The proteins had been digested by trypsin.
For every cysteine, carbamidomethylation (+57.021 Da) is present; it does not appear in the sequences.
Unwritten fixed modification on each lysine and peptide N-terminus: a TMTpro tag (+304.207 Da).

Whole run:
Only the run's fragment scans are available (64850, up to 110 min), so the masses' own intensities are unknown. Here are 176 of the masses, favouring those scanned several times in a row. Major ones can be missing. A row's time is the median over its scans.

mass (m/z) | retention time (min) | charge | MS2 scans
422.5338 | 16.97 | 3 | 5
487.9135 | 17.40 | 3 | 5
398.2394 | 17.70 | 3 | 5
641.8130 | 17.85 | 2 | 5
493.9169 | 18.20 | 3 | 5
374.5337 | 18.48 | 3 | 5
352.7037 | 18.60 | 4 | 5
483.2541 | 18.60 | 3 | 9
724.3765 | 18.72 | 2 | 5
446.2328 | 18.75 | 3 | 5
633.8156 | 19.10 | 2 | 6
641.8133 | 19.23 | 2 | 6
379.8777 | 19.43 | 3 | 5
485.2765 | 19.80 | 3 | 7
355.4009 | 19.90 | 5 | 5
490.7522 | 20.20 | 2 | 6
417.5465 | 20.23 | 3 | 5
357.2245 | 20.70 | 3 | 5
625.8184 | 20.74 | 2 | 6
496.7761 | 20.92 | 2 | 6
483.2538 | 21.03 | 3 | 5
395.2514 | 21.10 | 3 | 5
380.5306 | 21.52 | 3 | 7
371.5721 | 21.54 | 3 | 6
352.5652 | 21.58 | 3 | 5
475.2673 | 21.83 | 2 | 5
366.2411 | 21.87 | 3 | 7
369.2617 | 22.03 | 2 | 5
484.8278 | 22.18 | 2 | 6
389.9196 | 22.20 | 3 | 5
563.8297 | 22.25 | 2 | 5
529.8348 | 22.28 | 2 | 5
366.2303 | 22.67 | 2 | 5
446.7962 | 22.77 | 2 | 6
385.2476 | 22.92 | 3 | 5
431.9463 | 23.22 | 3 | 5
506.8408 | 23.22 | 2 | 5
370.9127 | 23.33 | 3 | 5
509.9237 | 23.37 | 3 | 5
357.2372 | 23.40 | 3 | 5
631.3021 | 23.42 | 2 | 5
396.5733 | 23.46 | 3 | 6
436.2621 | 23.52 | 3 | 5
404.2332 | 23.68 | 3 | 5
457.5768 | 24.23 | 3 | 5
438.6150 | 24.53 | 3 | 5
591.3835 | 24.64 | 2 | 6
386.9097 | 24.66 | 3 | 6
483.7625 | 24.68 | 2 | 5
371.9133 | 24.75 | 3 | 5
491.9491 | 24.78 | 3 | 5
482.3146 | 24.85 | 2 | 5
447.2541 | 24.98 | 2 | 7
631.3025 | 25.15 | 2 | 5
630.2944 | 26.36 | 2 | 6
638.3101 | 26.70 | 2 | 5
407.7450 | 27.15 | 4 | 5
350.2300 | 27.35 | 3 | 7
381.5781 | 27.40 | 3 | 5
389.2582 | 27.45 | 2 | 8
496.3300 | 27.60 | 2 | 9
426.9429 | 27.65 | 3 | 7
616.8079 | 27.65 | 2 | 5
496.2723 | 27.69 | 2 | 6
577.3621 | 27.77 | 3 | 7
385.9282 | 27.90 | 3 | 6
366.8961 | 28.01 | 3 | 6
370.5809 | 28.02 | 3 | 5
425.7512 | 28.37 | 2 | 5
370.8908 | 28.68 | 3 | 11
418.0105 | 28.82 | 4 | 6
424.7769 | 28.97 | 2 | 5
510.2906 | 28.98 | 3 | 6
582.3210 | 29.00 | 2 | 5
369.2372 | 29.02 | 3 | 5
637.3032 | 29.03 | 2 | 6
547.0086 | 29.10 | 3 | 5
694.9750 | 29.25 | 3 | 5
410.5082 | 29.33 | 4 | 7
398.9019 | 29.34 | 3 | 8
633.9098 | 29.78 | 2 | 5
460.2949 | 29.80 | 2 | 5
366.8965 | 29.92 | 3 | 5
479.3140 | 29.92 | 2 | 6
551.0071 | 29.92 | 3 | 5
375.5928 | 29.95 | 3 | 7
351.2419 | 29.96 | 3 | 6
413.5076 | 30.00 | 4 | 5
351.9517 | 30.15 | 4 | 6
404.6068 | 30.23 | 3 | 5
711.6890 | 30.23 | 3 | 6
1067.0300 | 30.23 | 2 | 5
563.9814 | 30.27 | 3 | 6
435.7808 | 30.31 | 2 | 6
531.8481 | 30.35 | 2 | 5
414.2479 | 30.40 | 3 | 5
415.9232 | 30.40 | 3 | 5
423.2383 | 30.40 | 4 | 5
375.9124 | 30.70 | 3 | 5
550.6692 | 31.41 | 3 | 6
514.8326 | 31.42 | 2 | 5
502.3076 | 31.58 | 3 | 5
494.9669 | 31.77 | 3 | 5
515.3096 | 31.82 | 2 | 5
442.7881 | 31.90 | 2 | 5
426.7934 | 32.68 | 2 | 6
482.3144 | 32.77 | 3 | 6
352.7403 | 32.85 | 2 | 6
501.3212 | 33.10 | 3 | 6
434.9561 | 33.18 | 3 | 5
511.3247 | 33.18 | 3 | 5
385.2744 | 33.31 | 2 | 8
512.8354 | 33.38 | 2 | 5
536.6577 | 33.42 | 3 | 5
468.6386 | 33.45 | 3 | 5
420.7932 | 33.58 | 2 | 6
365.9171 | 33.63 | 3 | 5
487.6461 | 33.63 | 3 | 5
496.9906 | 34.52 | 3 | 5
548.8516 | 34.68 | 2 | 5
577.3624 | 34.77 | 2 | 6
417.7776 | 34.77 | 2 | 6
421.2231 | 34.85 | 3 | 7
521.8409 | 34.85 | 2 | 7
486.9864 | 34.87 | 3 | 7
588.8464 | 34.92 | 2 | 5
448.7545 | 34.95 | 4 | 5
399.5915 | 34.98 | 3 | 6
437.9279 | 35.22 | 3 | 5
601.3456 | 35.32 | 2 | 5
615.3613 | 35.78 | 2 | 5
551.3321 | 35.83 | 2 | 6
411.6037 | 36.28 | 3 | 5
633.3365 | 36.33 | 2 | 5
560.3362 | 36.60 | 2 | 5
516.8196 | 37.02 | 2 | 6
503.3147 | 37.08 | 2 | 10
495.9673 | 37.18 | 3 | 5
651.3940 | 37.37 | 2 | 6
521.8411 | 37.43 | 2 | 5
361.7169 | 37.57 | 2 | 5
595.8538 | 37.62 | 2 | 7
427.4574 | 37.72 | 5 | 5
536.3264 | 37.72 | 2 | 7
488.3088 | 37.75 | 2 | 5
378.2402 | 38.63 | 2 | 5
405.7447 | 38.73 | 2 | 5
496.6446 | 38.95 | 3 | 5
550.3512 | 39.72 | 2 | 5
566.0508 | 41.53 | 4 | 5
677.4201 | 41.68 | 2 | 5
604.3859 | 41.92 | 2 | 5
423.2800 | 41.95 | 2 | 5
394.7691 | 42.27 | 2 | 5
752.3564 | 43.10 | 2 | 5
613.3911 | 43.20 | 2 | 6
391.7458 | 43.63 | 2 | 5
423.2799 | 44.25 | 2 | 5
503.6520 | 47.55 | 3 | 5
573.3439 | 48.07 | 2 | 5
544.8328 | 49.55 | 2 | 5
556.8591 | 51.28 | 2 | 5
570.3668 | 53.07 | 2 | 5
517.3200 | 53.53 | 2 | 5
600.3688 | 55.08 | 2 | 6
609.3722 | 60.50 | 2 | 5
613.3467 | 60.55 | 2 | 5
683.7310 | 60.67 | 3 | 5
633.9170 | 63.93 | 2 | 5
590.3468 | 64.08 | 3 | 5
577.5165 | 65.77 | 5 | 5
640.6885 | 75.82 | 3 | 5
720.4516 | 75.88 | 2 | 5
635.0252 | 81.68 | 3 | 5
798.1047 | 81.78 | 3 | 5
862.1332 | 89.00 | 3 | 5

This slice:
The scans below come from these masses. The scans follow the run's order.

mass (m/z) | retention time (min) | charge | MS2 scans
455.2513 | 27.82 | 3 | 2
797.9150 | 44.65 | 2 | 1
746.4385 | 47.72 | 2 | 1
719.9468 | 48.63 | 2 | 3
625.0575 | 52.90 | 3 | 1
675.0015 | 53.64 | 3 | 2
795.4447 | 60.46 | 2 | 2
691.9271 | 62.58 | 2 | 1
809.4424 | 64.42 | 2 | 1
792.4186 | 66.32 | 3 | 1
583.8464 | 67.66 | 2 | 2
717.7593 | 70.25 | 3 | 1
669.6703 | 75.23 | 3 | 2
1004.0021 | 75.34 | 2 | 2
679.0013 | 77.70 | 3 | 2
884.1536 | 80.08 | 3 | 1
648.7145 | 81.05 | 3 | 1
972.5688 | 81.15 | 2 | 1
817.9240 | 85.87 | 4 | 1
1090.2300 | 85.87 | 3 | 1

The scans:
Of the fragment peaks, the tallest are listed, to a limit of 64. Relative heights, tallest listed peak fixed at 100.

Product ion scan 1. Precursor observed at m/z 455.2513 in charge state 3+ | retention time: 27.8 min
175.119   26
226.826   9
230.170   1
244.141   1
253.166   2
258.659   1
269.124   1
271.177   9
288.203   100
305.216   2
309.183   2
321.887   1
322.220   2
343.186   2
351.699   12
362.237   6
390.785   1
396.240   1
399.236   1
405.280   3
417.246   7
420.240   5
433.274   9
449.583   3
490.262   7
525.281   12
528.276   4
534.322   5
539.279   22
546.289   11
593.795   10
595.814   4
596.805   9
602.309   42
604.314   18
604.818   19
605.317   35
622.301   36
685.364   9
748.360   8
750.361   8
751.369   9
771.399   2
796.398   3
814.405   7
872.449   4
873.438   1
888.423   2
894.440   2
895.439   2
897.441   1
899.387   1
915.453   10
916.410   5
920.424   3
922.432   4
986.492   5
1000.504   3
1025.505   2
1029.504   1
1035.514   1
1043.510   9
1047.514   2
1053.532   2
Possible sequences: no reliable match

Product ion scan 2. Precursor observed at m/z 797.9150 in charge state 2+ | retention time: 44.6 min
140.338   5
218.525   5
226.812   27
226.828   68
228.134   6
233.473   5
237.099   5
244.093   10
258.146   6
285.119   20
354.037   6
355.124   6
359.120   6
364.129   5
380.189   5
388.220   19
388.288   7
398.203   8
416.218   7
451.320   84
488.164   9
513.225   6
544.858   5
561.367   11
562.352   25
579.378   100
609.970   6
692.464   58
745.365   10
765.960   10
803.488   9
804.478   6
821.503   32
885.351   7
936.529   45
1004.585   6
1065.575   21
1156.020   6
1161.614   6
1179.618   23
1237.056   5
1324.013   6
Possible sequences: unassigned

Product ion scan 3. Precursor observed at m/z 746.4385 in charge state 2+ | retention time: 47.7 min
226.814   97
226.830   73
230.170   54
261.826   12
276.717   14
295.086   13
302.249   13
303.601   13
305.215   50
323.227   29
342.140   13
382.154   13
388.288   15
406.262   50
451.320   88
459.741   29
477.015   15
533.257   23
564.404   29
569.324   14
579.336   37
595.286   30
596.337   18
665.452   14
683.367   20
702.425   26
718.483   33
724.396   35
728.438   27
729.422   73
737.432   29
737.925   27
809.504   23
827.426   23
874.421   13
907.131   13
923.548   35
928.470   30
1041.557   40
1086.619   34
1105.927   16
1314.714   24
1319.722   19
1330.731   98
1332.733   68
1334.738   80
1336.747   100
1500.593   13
Possible sequences:
- TYNGSTLK	0.99
Peak labels:
* 451.320 = y1
* 564.404 = y2
* 665.452 = y3
* 809.504 = y5
* 923.548 = y6
* 1086.619 = y7
* 406.262 = b1
* 569.324 = b2
* 683.367 = b3
* 827.426 = b5
* 928.470 = b6
* 1041.557 = b7
* 737.432 = parent-H2O++
* 737.925 = parent-NH3++
* 305.215 = intact tag

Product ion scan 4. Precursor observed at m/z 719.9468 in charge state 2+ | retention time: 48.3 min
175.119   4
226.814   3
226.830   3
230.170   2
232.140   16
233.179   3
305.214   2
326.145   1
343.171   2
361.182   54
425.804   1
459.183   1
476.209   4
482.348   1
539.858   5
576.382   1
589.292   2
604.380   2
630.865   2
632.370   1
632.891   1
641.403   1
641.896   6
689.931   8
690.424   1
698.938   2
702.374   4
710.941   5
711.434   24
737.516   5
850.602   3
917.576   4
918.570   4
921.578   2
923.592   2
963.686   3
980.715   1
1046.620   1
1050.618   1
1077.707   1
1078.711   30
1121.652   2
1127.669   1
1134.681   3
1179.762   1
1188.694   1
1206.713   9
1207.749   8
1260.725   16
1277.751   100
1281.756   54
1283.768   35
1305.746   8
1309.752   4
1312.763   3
Possible sequences:
- KLLDEGR	0.99
Peak labels:
* 175.119 = y1
* 232.140 = y2
* 361.182 = y3
* 476.209 = y4
* 589.292 = y5
* 702.374 = y6
* 737.516 = b1
* 850.602 = b2
* 963.686 = b3
* 1078.711 = b4
* 539.858 = b4++
* 1207.749 = b5
* 604.380 = b5++
* 632.891 = b6++
* 343.171 = y3-H2O
* 459.183 = y4-NH3
* 1179.762 = a5
* 710.941 = parent-H2O++
* 711.434 = parent-NH3++
* 305.214 = intact tag

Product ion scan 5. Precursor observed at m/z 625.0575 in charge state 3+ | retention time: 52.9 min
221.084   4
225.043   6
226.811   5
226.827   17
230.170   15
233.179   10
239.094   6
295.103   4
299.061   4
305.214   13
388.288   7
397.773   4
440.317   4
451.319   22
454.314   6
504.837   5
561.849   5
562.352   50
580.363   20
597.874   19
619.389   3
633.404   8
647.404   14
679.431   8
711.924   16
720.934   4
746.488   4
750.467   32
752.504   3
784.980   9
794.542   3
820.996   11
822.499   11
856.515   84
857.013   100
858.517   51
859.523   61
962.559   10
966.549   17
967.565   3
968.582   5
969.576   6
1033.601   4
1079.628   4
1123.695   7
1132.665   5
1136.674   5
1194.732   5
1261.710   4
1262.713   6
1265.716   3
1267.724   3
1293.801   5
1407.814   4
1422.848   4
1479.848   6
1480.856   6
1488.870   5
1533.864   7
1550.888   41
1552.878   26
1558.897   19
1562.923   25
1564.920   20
Possible sequences:
- GKITDAVEK	0.99
Peak labels:
* 451.319 = y1
* 580.363 = y2
* 679.431 = y3
* 750.467 = y4
* 966.549 = y6
* 1079.628 = y7
* 794.542 = b2
* 397.773 = b2++
* 454.314 = b3++
* 504.837 = b4++
* 1123.695 = b5
* 562.352 = b5++
* 1194.732 = b6
* 597.874 = b6++
* 1293.801 = b7
* 647.404 = b7++
* 1422.848 = b8
* 711.924 = b8++
* 305.214 = intact tag

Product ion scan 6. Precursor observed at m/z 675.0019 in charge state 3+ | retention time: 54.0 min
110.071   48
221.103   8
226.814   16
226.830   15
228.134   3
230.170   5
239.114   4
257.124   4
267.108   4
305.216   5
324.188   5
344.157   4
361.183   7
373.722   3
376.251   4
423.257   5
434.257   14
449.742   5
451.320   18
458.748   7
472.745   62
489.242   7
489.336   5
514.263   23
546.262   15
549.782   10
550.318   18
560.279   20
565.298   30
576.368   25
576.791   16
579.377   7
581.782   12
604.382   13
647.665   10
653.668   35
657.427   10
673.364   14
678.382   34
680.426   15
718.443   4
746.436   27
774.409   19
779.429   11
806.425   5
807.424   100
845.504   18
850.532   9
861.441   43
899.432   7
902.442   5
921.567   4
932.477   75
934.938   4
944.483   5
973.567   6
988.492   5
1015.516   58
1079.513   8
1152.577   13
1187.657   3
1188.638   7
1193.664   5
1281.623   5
Possible sequences:
- EMLEHM[+15.9949]ASTLAQGER	0.99
Peak labels:
* 361.183 = y3
* 489.242 = y4
* 560.279 = y5
* 673.364 = y6
* 774.409 = y7
* 861.441 = y8
* 932.477 = y9
* 1079.513 = y10
* 434.257 = b1
* 565.298 = b2
* 678.382 = b3
* 807.424 = b4
* 944.483 = b5
* 472.745 = b5++
* 546.262 = b6++
* 581.782 = b7++
* 344.157 = y3-NH3
* 1015.516 = y10-CH4SO
* 1152.577 = y11-CH4SO
* 1281.623 = y12-CH4SO
* 779.429 = a4
* 653.668 = parent-CH4SO+++
* 239.114 = internal EH-CO
* 257.124 = internal AQG
* 267.108 = internal EH
* 110.071 = imm(H)
* 305.216 = intact tag
Probably mixed in: SGTPVVQQAGLTQK, 3+, precursor 674.73. Ions: y1 451.320, b3 550.318, y2 579.377, y3 680.426, b5 746.436, b6 845.504, y5 850.532, y6 921.567, b7 973.567

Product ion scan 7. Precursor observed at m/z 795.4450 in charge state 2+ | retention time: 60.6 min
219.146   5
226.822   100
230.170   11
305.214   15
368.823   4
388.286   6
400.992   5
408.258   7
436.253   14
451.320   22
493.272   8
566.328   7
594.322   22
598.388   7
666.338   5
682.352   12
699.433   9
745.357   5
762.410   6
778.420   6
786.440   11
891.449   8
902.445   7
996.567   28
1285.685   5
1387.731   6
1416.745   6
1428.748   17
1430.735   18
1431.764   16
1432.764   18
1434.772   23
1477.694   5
Possible sequences:
- MGTPAETFK	0.99
Peak labels:
* 451.320 = y1
* 598.388 = y2
* 699.433 = y3
* 996.567 = y6
* 436.253 = b1
* 493.272 = b2
* 594.322 = b3
* 762.410 = b5
* 891.449 = b6
* 408.258 = a1
* 566.328 = a3
* 786.440 = parent-H2O++
* 305.214 = intact tag

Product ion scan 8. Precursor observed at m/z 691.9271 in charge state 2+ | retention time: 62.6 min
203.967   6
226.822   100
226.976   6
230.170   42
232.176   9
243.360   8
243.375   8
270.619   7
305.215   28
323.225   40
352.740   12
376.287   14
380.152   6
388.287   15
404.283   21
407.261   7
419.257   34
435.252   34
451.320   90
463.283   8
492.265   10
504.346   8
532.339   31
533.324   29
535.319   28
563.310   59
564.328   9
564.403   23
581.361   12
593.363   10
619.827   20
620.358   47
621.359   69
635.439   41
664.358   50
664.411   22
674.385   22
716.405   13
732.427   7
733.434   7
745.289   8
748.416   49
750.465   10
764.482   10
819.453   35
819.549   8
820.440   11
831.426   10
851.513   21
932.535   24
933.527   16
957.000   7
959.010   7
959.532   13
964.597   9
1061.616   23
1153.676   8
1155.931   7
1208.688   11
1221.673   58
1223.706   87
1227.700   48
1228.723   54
Possible sequences:
- NLTDALK	0.95
Peak labels:
* 451.320 = y1
* 564.403 = y2
* 635.439 = y3
* 750.465 = y4
* 851.513 = y5
* 964.597 = y6
* 419.257 = b1
* 532.339 = b2
* 748.416 = b4
* 819.453 = b5
* 932.535 = b6
* 733.434 = y4-NH3
* 504.346 = a2
* 305.215 = intact tag

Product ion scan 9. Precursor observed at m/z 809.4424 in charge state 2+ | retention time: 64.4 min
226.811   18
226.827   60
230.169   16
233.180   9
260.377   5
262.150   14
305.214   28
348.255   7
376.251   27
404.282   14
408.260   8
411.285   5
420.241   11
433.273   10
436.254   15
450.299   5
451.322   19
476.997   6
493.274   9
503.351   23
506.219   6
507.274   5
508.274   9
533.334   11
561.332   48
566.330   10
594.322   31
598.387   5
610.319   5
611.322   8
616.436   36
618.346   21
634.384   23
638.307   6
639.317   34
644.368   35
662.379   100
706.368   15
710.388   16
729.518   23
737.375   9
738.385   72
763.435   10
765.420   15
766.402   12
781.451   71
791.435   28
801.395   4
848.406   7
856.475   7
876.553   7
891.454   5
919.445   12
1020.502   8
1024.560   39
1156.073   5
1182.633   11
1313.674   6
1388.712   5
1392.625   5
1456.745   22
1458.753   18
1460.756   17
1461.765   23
Possible sequences:
- MGTPAET[+27.9949]FK	0.40
Peak labels:
* 451.322 = y1
* 598.387 = y2
* 856.475 = y4
* 1024.560 = y6
* 1182.633 = y8
* 436.254 = b1
* 493.274 = b2
* 594.322 = b3
* 891.454 = b6
* 1020.502 = b7
* 408.260 = a1
* 566.330 = a3
* 305.214 = intact tag

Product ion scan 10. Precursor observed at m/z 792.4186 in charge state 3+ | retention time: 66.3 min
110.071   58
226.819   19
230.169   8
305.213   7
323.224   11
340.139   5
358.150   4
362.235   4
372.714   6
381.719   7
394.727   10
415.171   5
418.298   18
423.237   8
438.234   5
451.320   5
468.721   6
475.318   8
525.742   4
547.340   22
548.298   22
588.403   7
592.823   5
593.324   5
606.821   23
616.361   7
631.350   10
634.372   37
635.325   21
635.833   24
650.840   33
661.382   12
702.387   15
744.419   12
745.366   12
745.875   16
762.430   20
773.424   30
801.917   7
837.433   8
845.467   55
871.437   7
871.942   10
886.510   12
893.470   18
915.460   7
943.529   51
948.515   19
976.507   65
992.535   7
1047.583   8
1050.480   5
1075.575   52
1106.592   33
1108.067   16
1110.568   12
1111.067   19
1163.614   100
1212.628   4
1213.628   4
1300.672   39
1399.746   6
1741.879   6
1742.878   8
Possible sequences:
- LESPGGMVHGYGLAASQLQR	0.99
Peak labels:
* 631.350 = y5
* 702.387 = y6
* 773.424 = y7
* 886.510 = y8
* 943.529 = y9
* 1106.592 = y10
* 1163.614 = y11
* 1300.672 = y12
* 650.840 = y12++
* 1399.746 = y13
* 1741.879 = y17
* 871.437 = y17++
* 418.298 = b1
* 547.340 = b2
* 634.372 = b3
* 845.467 = b6
* 976.507 = b7
* 1075.575 = b8
* 1212.628 = b9
* 606.821 = b9++
* 635.325 = b10++
* 745.366 = b12++
* 801.917 = b13++
* 837.433 = b14++
* 616.361 = b3-H2O
* 948.515 = a7
* 1047.583 = a8
* 358.150 = internal HGY
* 415.171 = internal HGYG
* 110.071 = imm(H)
* 305.213 = intact tag
* 871.942 = y17++ isotope
* 1213.628 = b9 isotope
* 1742.878 = y17 isotope

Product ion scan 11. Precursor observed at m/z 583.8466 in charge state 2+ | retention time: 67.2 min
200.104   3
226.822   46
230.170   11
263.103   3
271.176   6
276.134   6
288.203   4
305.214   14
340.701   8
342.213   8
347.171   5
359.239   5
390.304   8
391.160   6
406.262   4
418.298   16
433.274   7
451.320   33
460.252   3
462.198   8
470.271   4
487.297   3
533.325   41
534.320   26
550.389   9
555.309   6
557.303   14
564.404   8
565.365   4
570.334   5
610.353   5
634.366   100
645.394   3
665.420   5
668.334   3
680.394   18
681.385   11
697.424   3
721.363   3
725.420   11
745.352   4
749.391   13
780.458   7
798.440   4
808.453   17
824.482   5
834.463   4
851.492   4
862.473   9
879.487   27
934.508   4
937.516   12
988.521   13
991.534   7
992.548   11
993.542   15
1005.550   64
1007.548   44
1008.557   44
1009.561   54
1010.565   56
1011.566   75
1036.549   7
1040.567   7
Possible sequences:
- IDFQAIR	0.99
Peak labels:
* 288.203 = y2
* 359.239 = y3
* 487.297 = y4
* 634.366 = y5
* 749.391 = y6
* 418.298 = b1
* 533.325 = b2
* 680.394 = b3
* 808.453 = b4
* 879.487 = b5
* 271.176 = y2-NH3
* 342.213 = y3-NH3
* 470.271 = y4-NH3
* 390.304 = a1
* 780.458 = a4
* 851.492 = a5
* 347.171 = internal FQA
* 391.160 = internal DFQ
* 462.198 = internal DFQA
* 305.214 = intact tag
Probably mixed in: SYIGVQIQPGLDR, 3+, precursor 584.00. Ions: y4 460.252, b2 555.309, y5 557.303, y7 798.440, b5 824.482

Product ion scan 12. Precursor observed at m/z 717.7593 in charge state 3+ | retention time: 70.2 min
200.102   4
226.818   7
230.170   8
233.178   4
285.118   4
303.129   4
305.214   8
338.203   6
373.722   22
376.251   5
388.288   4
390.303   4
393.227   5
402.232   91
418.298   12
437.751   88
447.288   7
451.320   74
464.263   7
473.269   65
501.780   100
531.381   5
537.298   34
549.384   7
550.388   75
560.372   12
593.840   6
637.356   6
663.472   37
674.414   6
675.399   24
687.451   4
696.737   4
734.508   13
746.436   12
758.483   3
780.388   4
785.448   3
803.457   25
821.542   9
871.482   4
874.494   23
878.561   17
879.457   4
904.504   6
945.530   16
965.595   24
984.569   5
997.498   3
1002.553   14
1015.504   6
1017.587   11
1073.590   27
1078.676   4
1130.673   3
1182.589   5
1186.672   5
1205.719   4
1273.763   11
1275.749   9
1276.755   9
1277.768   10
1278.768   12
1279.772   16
Possible sequences:
- AAIDAGAAGAISGSAIVK	0.99
Peak labels:
* 451.320 = y1
* 550.388 = y2
* 663.472 = y3
* 734.508 = y4
* 821.542 = y5
* 878.561 = y6
* 965.595 = y7
* 1078.676 = y8
* 1277.768 = y11
* 376.251 = b1
* 447.288 = b2
* 560.372 = b3
* 675.399 = b4
* 746.436 = b5
* 803.457 = b6
* 874.494 = b7
* 945.530 = b8
* 1002.553 = b9
* 1073.590 = b10
* 1186.672 = b11
* 785.448 = b6-H2O
* 200.102 = internal AGA
* 303.129 = internal SGSA
* 305.214 = intact tag
* 1278.768 = y11 isotope
* 1279.772 = y11 2nd isotope
Probably mixed in: AM[+15.9949]QEVLQQFAHVK, 3+, precursor 718.41. Ions: y3 687.451, y4 758.483, b4 780.388, b5 879.457

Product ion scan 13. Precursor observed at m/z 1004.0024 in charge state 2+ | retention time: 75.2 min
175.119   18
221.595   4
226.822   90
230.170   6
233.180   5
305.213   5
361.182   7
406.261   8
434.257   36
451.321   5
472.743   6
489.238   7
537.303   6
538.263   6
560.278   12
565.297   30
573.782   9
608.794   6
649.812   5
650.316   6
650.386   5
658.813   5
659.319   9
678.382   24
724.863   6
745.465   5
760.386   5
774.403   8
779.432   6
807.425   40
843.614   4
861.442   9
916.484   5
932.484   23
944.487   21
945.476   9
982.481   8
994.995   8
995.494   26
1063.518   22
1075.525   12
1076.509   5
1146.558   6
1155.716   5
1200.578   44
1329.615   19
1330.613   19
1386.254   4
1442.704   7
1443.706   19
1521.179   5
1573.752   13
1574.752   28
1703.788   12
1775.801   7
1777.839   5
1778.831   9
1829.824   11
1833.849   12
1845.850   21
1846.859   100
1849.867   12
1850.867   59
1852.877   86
Against scan 6, this peptide measures about 15.99 Da lighter. Recurring here: that scan's b4, b5, y3, y4, y5, y7, y8 and y9. Shifted by that mass, divided by the ion's charge: that scan's b7++ to 573.782, y10 to 1063.518.
Possible sequences:
- EMLEHMASTLAQGER	0.99
Peak labels:
* 175.119 = y1
* 361.182 = y3
* 489.238 = y4
* 560.278 = y5
* 774.403 = y7
* 861.442 = y8
* 932.484 = y9
* 1063.518 = y10
* 1200.578 = y11
* 1329.615 = y12
* 1442.704 = y13
* 1573.752 = y14
* 434.257 = b1
* 565.297 = b2
* 678.382 = b3
* 807.425 = b4
* 944.487 = b5
* 1075.525 = b6
* 1146.558 = b7
* 573.782 = b7++
* 658.813 = b9-H2O++
* 406.261 = a1
* 537.303 = a2
* 650.386 = a3
* 779.432 = a4
* 916.484 = a5
* 994.995 = parent-H2O++
* 995.494 = parent-NH3++
* 305.213 = intact tag
* 1330.613 = y12 isotope

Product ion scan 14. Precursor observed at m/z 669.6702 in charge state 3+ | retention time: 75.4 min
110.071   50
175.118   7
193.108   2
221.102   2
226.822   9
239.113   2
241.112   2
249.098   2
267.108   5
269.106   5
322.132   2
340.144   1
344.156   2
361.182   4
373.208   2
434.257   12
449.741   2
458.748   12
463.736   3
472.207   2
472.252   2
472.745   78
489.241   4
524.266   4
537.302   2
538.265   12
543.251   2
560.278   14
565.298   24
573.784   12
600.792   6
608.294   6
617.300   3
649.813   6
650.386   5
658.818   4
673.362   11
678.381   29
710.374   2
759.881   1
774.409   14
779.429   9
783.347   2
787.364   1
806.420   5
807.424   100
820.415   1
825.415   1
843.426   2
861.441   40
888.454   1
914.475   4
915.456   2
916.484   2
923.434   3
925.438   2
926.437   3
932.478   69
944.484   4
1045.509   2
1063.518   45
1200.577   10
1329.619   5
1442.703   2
The same neutral mass as scan 13, at another charge and at about the same time. The peaks in common include scan 13's y5, y7, y8, y9, y10, y11, y12 and y13.
Possible sequences:
- EMLEHMASTLAQGER	0.99
Peak labels:
* 175.118 = y1
* 361.182 = y3
* 489.241 = y4
* 560.278 = y5
* 673.362 = y6
* 774.409 = y7
* 861.441 = y8
* 932.478 = y9
* 1063.518 = y10
* 1200.577 = y11
* 600.792 = y11++
* 1329.619 = y12
* 1442.703 = y13
* 434.257 = b1
* 565.298 = b2
* 678.381 = b3
* 807.424 = b4
* 944.484 = b5
* 472.745 = b5++
* 538.265 = b6++
* 573.784 = b7++
* 617.300 = b8++
* 759.881 = b11++
* 344.156 = y3-NH3
* 543.251 = y5-NH3
* 843.426 = y8-H2O
* 914.475 = y9-H2O
* 915.456 = y9-NH3
* 1045.509 = y10-H2O
* 463.736 = b5-H2O++
* 608.294 = b8-H2O++
* 658.818 = b9-H2O++
* 537.302 = a2
* 650.386 = a3
* 779.429 = a4
* 916.484 = a5
* 239.113 = internal EH-CO
* 241.112 = internal HM-CO
* 249.098 = internal EH-H2O
* 267.108 = internal EH
* 269.106 = internal HM
* 340.144 = internal HMA
* 373.208 = internal ASTL
* 110.071 = imm(H)

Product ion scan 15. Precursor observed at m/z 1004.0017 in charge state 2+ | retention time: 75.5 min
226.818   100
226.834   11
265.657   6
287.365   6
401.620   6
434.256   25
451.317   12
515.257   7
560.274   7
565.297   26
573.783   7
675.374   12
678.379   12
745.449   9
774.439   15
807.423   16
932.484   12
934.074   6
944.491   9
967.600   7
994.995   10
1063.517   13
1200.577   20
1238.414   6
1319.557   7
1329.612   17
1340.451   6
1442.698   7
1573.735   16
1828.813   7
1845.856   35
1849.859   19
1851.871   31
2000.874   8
Same neutral mass as scan 14, at another charge and at about the same time. The peaks in common include scan 14's b5, b7++, y5, y9, y10, y11, y12 and y13.
Possible sequences:
- EMLEHMASTLAQGER	0.99
Peak labels:
* 560.274 = y5
* 932.484 = y9
* 1063.517 = y10
* 1200.577 = y11
* 1329.612 = y12
* 1442.698 = y13
* 1573.735 = y14
* 434.256 = b1
* 565.297 = b2
* 678.379 = b3
* 807.423 = b4
* 944.491 = b5
* 573.783 = b7++
* 994.995 = parent-H2O++

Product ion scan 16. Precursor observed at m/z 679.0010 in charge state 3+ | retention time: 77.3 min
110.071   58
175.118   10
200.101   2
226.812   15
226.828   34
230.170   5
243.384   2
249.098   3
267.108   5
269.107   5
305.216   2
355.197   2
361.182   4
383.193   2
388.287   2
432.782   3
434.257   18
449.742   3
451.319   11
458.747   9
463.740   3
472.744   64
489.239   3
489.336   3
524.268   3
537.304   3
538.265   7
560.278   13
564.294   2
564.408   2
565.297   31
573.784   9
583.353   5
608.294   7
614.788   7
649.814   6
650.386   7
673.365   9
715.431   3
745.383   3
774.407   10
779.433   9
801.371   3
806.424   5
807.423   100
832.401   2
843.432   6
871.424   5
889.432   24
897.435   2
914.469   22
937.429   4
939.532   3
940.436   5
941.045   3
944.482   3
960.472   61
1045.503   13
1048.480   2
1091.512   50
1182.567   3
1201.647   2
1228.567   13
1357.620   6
Relative to scan 13, the neutral mass is about 27.99 Da heavier. Shared peaks include scan 13's b4, b5, b7++, y1, y3, y4, y5 and y7. Shifted by that mass: scan 13's y8 to 889.432, y9 to 960.472, y10 to 1091.512, y11 to 1228.567, y12 to 1357.620.
Possible sequences:
- EMLEHMAS[+27.9949]TLAQGER	0.85
Peak labels:
* 175.118 = y1
* 361.182 = y3
* 489.239 = y4
* 560.278 = y5
* 673.365 = y6
* 774.407 = y7
* 889.432 = y8
* 960.472 = y9
* 1091.512 = y10
* 1228.567 = y11
* 614.788 = y11++
* 1357.620 = y12
* 801.371 = y14++
* 434.257 = b1
* 565.297 = b2
* 807.423 = b4
* 944.482 = b5
* 472.744 = b5++
* 538.265 = b6++
* 573.784 = b7++
* 871.424 = y8-H2O
* 463.740 = b5-H2O++
* 537.304 = a2
* 650.386 = a3
* 779.433 = a4
* 200.101 = internal AQ
* 249.098 = internal EH-H2O
* 267.108 = internal EH
* 269.107 = internal HM
* 110.071 = imm(H)
* 305.216 = intact tag

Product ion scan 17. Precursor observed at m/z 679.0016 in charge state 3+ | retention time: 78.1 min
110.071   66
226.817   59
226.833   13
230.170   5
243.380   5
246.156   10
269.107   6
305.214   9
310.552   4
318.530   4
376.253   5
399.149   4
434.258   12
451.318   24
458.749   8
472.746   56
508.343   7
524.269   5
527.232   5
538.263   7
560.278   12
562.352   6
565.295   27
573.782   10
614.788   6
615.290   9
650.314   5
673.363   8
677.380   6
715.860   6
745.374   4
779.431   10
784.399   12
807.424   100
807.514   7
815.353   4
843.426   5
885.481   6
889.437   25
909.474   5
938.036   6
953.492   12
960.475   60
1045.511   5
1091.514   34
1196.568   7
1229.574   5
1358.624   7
Possible sequences:
- EMLEHMAST[+27.9949]LAQGER	0.45
- EMLEHMAS[+27.9949]TLAQGER	0.45
Peak labels (top candidate):
* 560.278 = y5
* 673.363 = y6
* 889.437 = y8
* 960.475 = y9
* 1091.514 = y10
* 614.788 = y11++
* 434.258 = b1
* 565.295 = b2
* 807.424 = b4
* 472.746 = b5++
* 538.263 = b6++
* 573.782 = b7++
* 784.399 = y7-H2O
* 779.431 = a4
* 269.107 = internal HM
* 110.071 = imm(H)
* 305.214 = intact tag
* 615.290 = y11++ isotope

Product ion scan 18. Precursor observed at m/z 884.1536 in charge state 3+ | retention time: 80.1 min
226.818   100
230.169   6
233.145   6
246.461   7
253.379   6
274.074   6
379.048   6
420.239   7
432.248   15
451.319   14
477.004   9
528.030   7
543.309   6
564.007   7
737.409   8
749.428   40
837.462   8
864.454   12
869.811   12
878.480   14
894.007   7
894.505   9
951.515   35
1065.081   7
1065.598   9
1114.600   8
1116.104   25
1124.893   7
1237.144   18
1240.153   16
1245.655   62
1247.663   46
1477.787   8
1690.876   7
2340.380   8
Possible sequences:
- DSSLRVPNGVSGTVIDVQVFTR	0.90
Peak labels:
* 749.428 = y6
* 864.454 = y7
* 1477.787 = y14
* 1116.104 = y21++
* 420.239 = b1
* 432.248 = b5++
* 737.409 = b12++
* 837.462 = b14++
* 894.007 = b15++
* 951.515 = b16++
* 1065.081 = b18++
* 1114.600 = b19++
* 878.480 = parent-NH3+++
* 894.505 = b15++ isotope

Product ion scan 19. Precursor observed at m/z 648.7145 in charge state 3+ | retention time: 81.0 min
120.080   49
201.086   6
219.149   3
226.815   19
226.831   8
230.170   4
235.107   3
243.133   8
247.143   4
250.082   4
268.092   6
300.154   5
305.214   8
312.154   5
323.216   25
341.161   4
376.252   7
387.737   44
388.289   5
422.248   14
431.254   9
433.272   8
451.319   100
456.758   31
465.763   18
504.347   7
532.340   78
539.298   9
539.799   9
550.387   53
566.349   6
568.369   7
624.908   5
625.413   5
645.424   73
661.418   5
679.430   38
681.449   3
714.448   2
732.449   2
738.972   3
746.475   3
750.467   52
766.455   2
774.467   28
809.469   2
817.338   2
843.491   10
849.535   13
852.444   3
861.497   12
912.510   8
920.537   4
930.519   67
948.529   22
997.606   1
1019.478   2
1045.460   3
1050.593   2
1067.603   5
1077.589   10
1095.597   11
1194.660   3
Possible sequences:
- AGVLESSFVAEVK	0.99
Peak labels:
* 451.319 = y1
* 550.387 = y2
* 679.430 = y3
* 750.467 = y4
* 849.535 = y5
* 376.252 = b1
* 433.272 = b2
* 532.340 = b3
* 645.424 = b4
* 774.467 = b5
* 861.497 = b6
* 948.529 = b7
* 1095.597 = b8
* 1194.660 = b9
* 661.418 = y3-H2O
* 732.449 = y4-H2O
* 843.491 = b6-H2O
* 930.519 = b7-H2O
* 1077.589 = b8-H2O
* 504.347 = a3
* 746.475 = a5
* 920.537 = a7
* 1067.603 = a8
* 201.086 = internal AE
* 219.149 = internal FV-CO
* 235.107 = internal SF
* 243.133 = internal LE
* 247.143 = internal FV
* 300.154 = internal VAE
* 120.080 = imm(F)
* 305.214 = intact tag

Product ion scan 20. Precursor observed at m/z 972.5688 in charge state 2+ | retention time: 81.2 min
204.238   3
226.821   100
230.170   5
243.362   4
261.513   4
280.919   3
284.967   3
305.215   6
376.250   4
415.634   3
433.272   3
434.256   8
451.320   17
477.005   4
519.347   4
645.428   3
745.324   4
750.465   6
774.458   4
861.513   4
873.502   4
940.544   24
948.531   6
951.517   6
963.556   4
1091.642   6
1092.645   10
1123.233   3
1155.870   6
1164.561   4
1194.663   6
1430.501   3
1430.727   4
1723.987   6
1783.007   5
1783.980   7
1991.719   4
The same neutral mass as scan 19, in a different charge state and at about the same time. Recurring here: scan 19's b2, b4, b5, b6, b7, b9, y1 and y4.
Possible sequences:
- AGVLESSFVAEVK	0.99
Peak labels:
* 451.320 = y1
* 750.465 = y4
* 376.250 = b1
* 433.272 = b2
* 645.428 = b4
* 774.458 = b5
* 861.513 = b6
* 948.531 = b7
* 1194.663 = b9
* 963.556 = parent-H2O++
* 305.215 = intact tag

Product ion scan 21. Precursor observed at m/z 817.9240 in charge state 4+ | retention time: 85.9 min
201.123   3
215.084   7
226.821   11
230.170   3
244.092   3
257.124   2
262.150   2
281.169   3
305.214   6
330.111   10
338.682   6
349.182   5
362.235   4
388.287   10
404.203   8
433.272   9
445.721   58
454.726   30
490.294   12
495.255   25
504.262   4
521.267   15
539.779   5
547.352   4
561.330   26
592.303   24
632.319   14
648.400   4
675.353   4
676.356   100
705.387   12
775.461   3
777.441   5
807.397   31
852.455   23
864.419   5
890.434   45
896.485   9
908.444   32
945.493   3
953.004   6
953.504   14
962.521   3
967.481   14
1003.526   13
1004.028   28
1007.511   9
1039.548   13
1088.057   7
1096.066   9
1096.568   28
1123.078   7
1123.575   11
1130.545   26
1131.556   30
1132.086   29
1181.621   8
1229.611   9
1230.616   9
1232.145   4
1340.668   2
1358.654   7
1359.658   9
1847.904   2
Possible sequences:
- GAGADMTVANATNKEVYDFLATASSR	0.99
Peak labels:
* 262.150 = y2
* 349.182 = y3
* 521.267 = y5
* 592.303 = y6
* 705.387 = y7
* 852.455 = y8
* 967.481 = y9
* 1130.545 = y10
* 1229.611 = y11
* 1358.654 = y12
* 953.004 = y14++
* 1003.526 = y15++
* 1096.066 = y17++
* 362.235 = b1
* 433.272 = b2
* 490.294 = b3
* 561.330 = b4
* 676.356 = b5
* 807.397 = b6
* 908.444 = b7
* 1007.511 = b8
* 1123.078 = y18-NH3++
* 890.434 = b7-H2O
* 201.123 = internal TV
* 244.092 = internal GAD
* 257.124 = internal ANA
* 547.352 = internal NK
* 648.400 = internal TNK
* 775.461 = internal NKEV
* 777.441 = internal TNKE
* 305.214 = intact tag
* 1004.028 = y15++ isotope
* 1123.575 = y18-NH3++ isotope
* 1131.556 = y10 isotope
* 1230.616 = y11 isotope
* 1359.658 = y12 isotope

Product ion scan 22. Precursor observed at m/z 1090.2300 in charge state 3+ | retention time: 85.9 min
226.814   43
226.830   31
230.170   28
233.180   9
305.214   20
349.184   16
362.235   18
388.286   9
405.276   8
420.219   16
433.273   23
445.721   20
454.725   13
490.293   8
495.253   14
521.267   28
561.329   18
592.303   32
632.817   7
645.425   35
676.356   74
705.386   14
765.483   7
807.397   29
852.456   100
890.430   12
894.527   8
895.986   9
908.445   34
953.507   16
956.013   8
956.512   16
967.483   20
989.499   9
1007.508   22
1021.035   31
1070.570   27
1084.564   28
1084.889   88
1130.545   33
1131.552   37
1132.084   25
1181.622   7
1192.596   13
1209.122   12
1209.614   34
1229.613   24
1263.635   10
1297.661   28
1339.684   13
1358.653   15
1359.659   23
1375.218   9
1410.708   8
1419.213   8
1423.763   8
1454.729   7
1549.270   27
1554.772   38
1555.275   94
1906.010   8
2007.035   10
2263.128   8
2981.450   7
The same neutral mass as scan 21, in a different charge state and at about the same time. Shared peaks include scan 21's y5, y6, y7, y8, y9, y10, y11 and y12.
Possible sequences:
- GAGADMTVANATNKEVYDFLATASSR	0.99
Peak labels:
* 349.184 = y3
* 420.219 = y4
* 521.267 = y5
* 592.303 = y6
* 705.386 = y7
* 852.456 = y8
* 967.483 = y9
* 1130.545 = y10
* 1229.613 = y11
* 1358.653 = y12
* 895.986 = y13++
* 362.235 = b1
* 433.273 = b2
* 490.293 = b3
* 561.329 = b4
* 676.356 = b5
* 807.397 = b6
* 908.445 = b7
* 1007.508 = b8
* 1192.596 = b10
* 1263.635 = b11
* 956.013 = b14++
* 1209.122 = b18++
* 890.430 = b7-H2O
* 989.499 = b8-H2O
* 405.276 = a2
* 305.214 = intact tag
* 956.512 = b14++ isotope
* 1131.552 = y10 isotope
* 1209.614 = b18++ isotope
* 1359.659 = y12 isotope

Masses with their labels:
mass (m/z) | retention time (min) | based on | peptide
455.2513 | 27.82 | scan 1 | unknown
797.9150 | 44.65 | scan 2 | unknown
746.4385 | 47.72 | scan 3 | TYNGSTLK
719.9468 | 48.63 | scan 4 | KLLDEGR
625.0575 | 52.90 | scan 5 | GKITDAVEK
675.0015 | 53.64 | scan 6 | EMLEHM[+15.9949]ASTLAQGER
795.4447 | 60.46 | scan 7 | MGTPAETFK
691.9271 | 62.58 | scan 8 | NLTDALK
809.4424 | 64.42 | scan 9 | MGTPAET[+27.9949]FK (only a guess)
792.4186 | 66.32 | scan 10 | LESPGGMVHGYGLAASQLQR
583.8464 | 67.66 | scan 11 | IDFQAIR
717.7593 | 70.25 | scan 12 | AAIDAGAAGAISGSAIVK
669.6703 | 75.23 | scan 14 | EMLEHMASTLAQGER
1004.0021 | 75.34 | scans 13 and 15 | EMLEHMASTLAQGER
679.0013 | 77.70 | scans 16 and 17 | EMLEHMAS[+27.9949]TLAQGER
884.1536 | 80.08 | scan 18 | DSSLRVPNGVSGTVIDVQVFTR
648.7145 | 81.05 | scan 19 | AGVLESSFVAEVK
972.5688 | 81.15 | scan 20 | AGVLESSFVAEVK
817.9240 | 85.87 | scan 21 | GAGADMTVANATNKEVYDFLATASSR
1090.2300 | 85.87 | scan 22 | GAGADMTVANATNKEVYDFLATASSR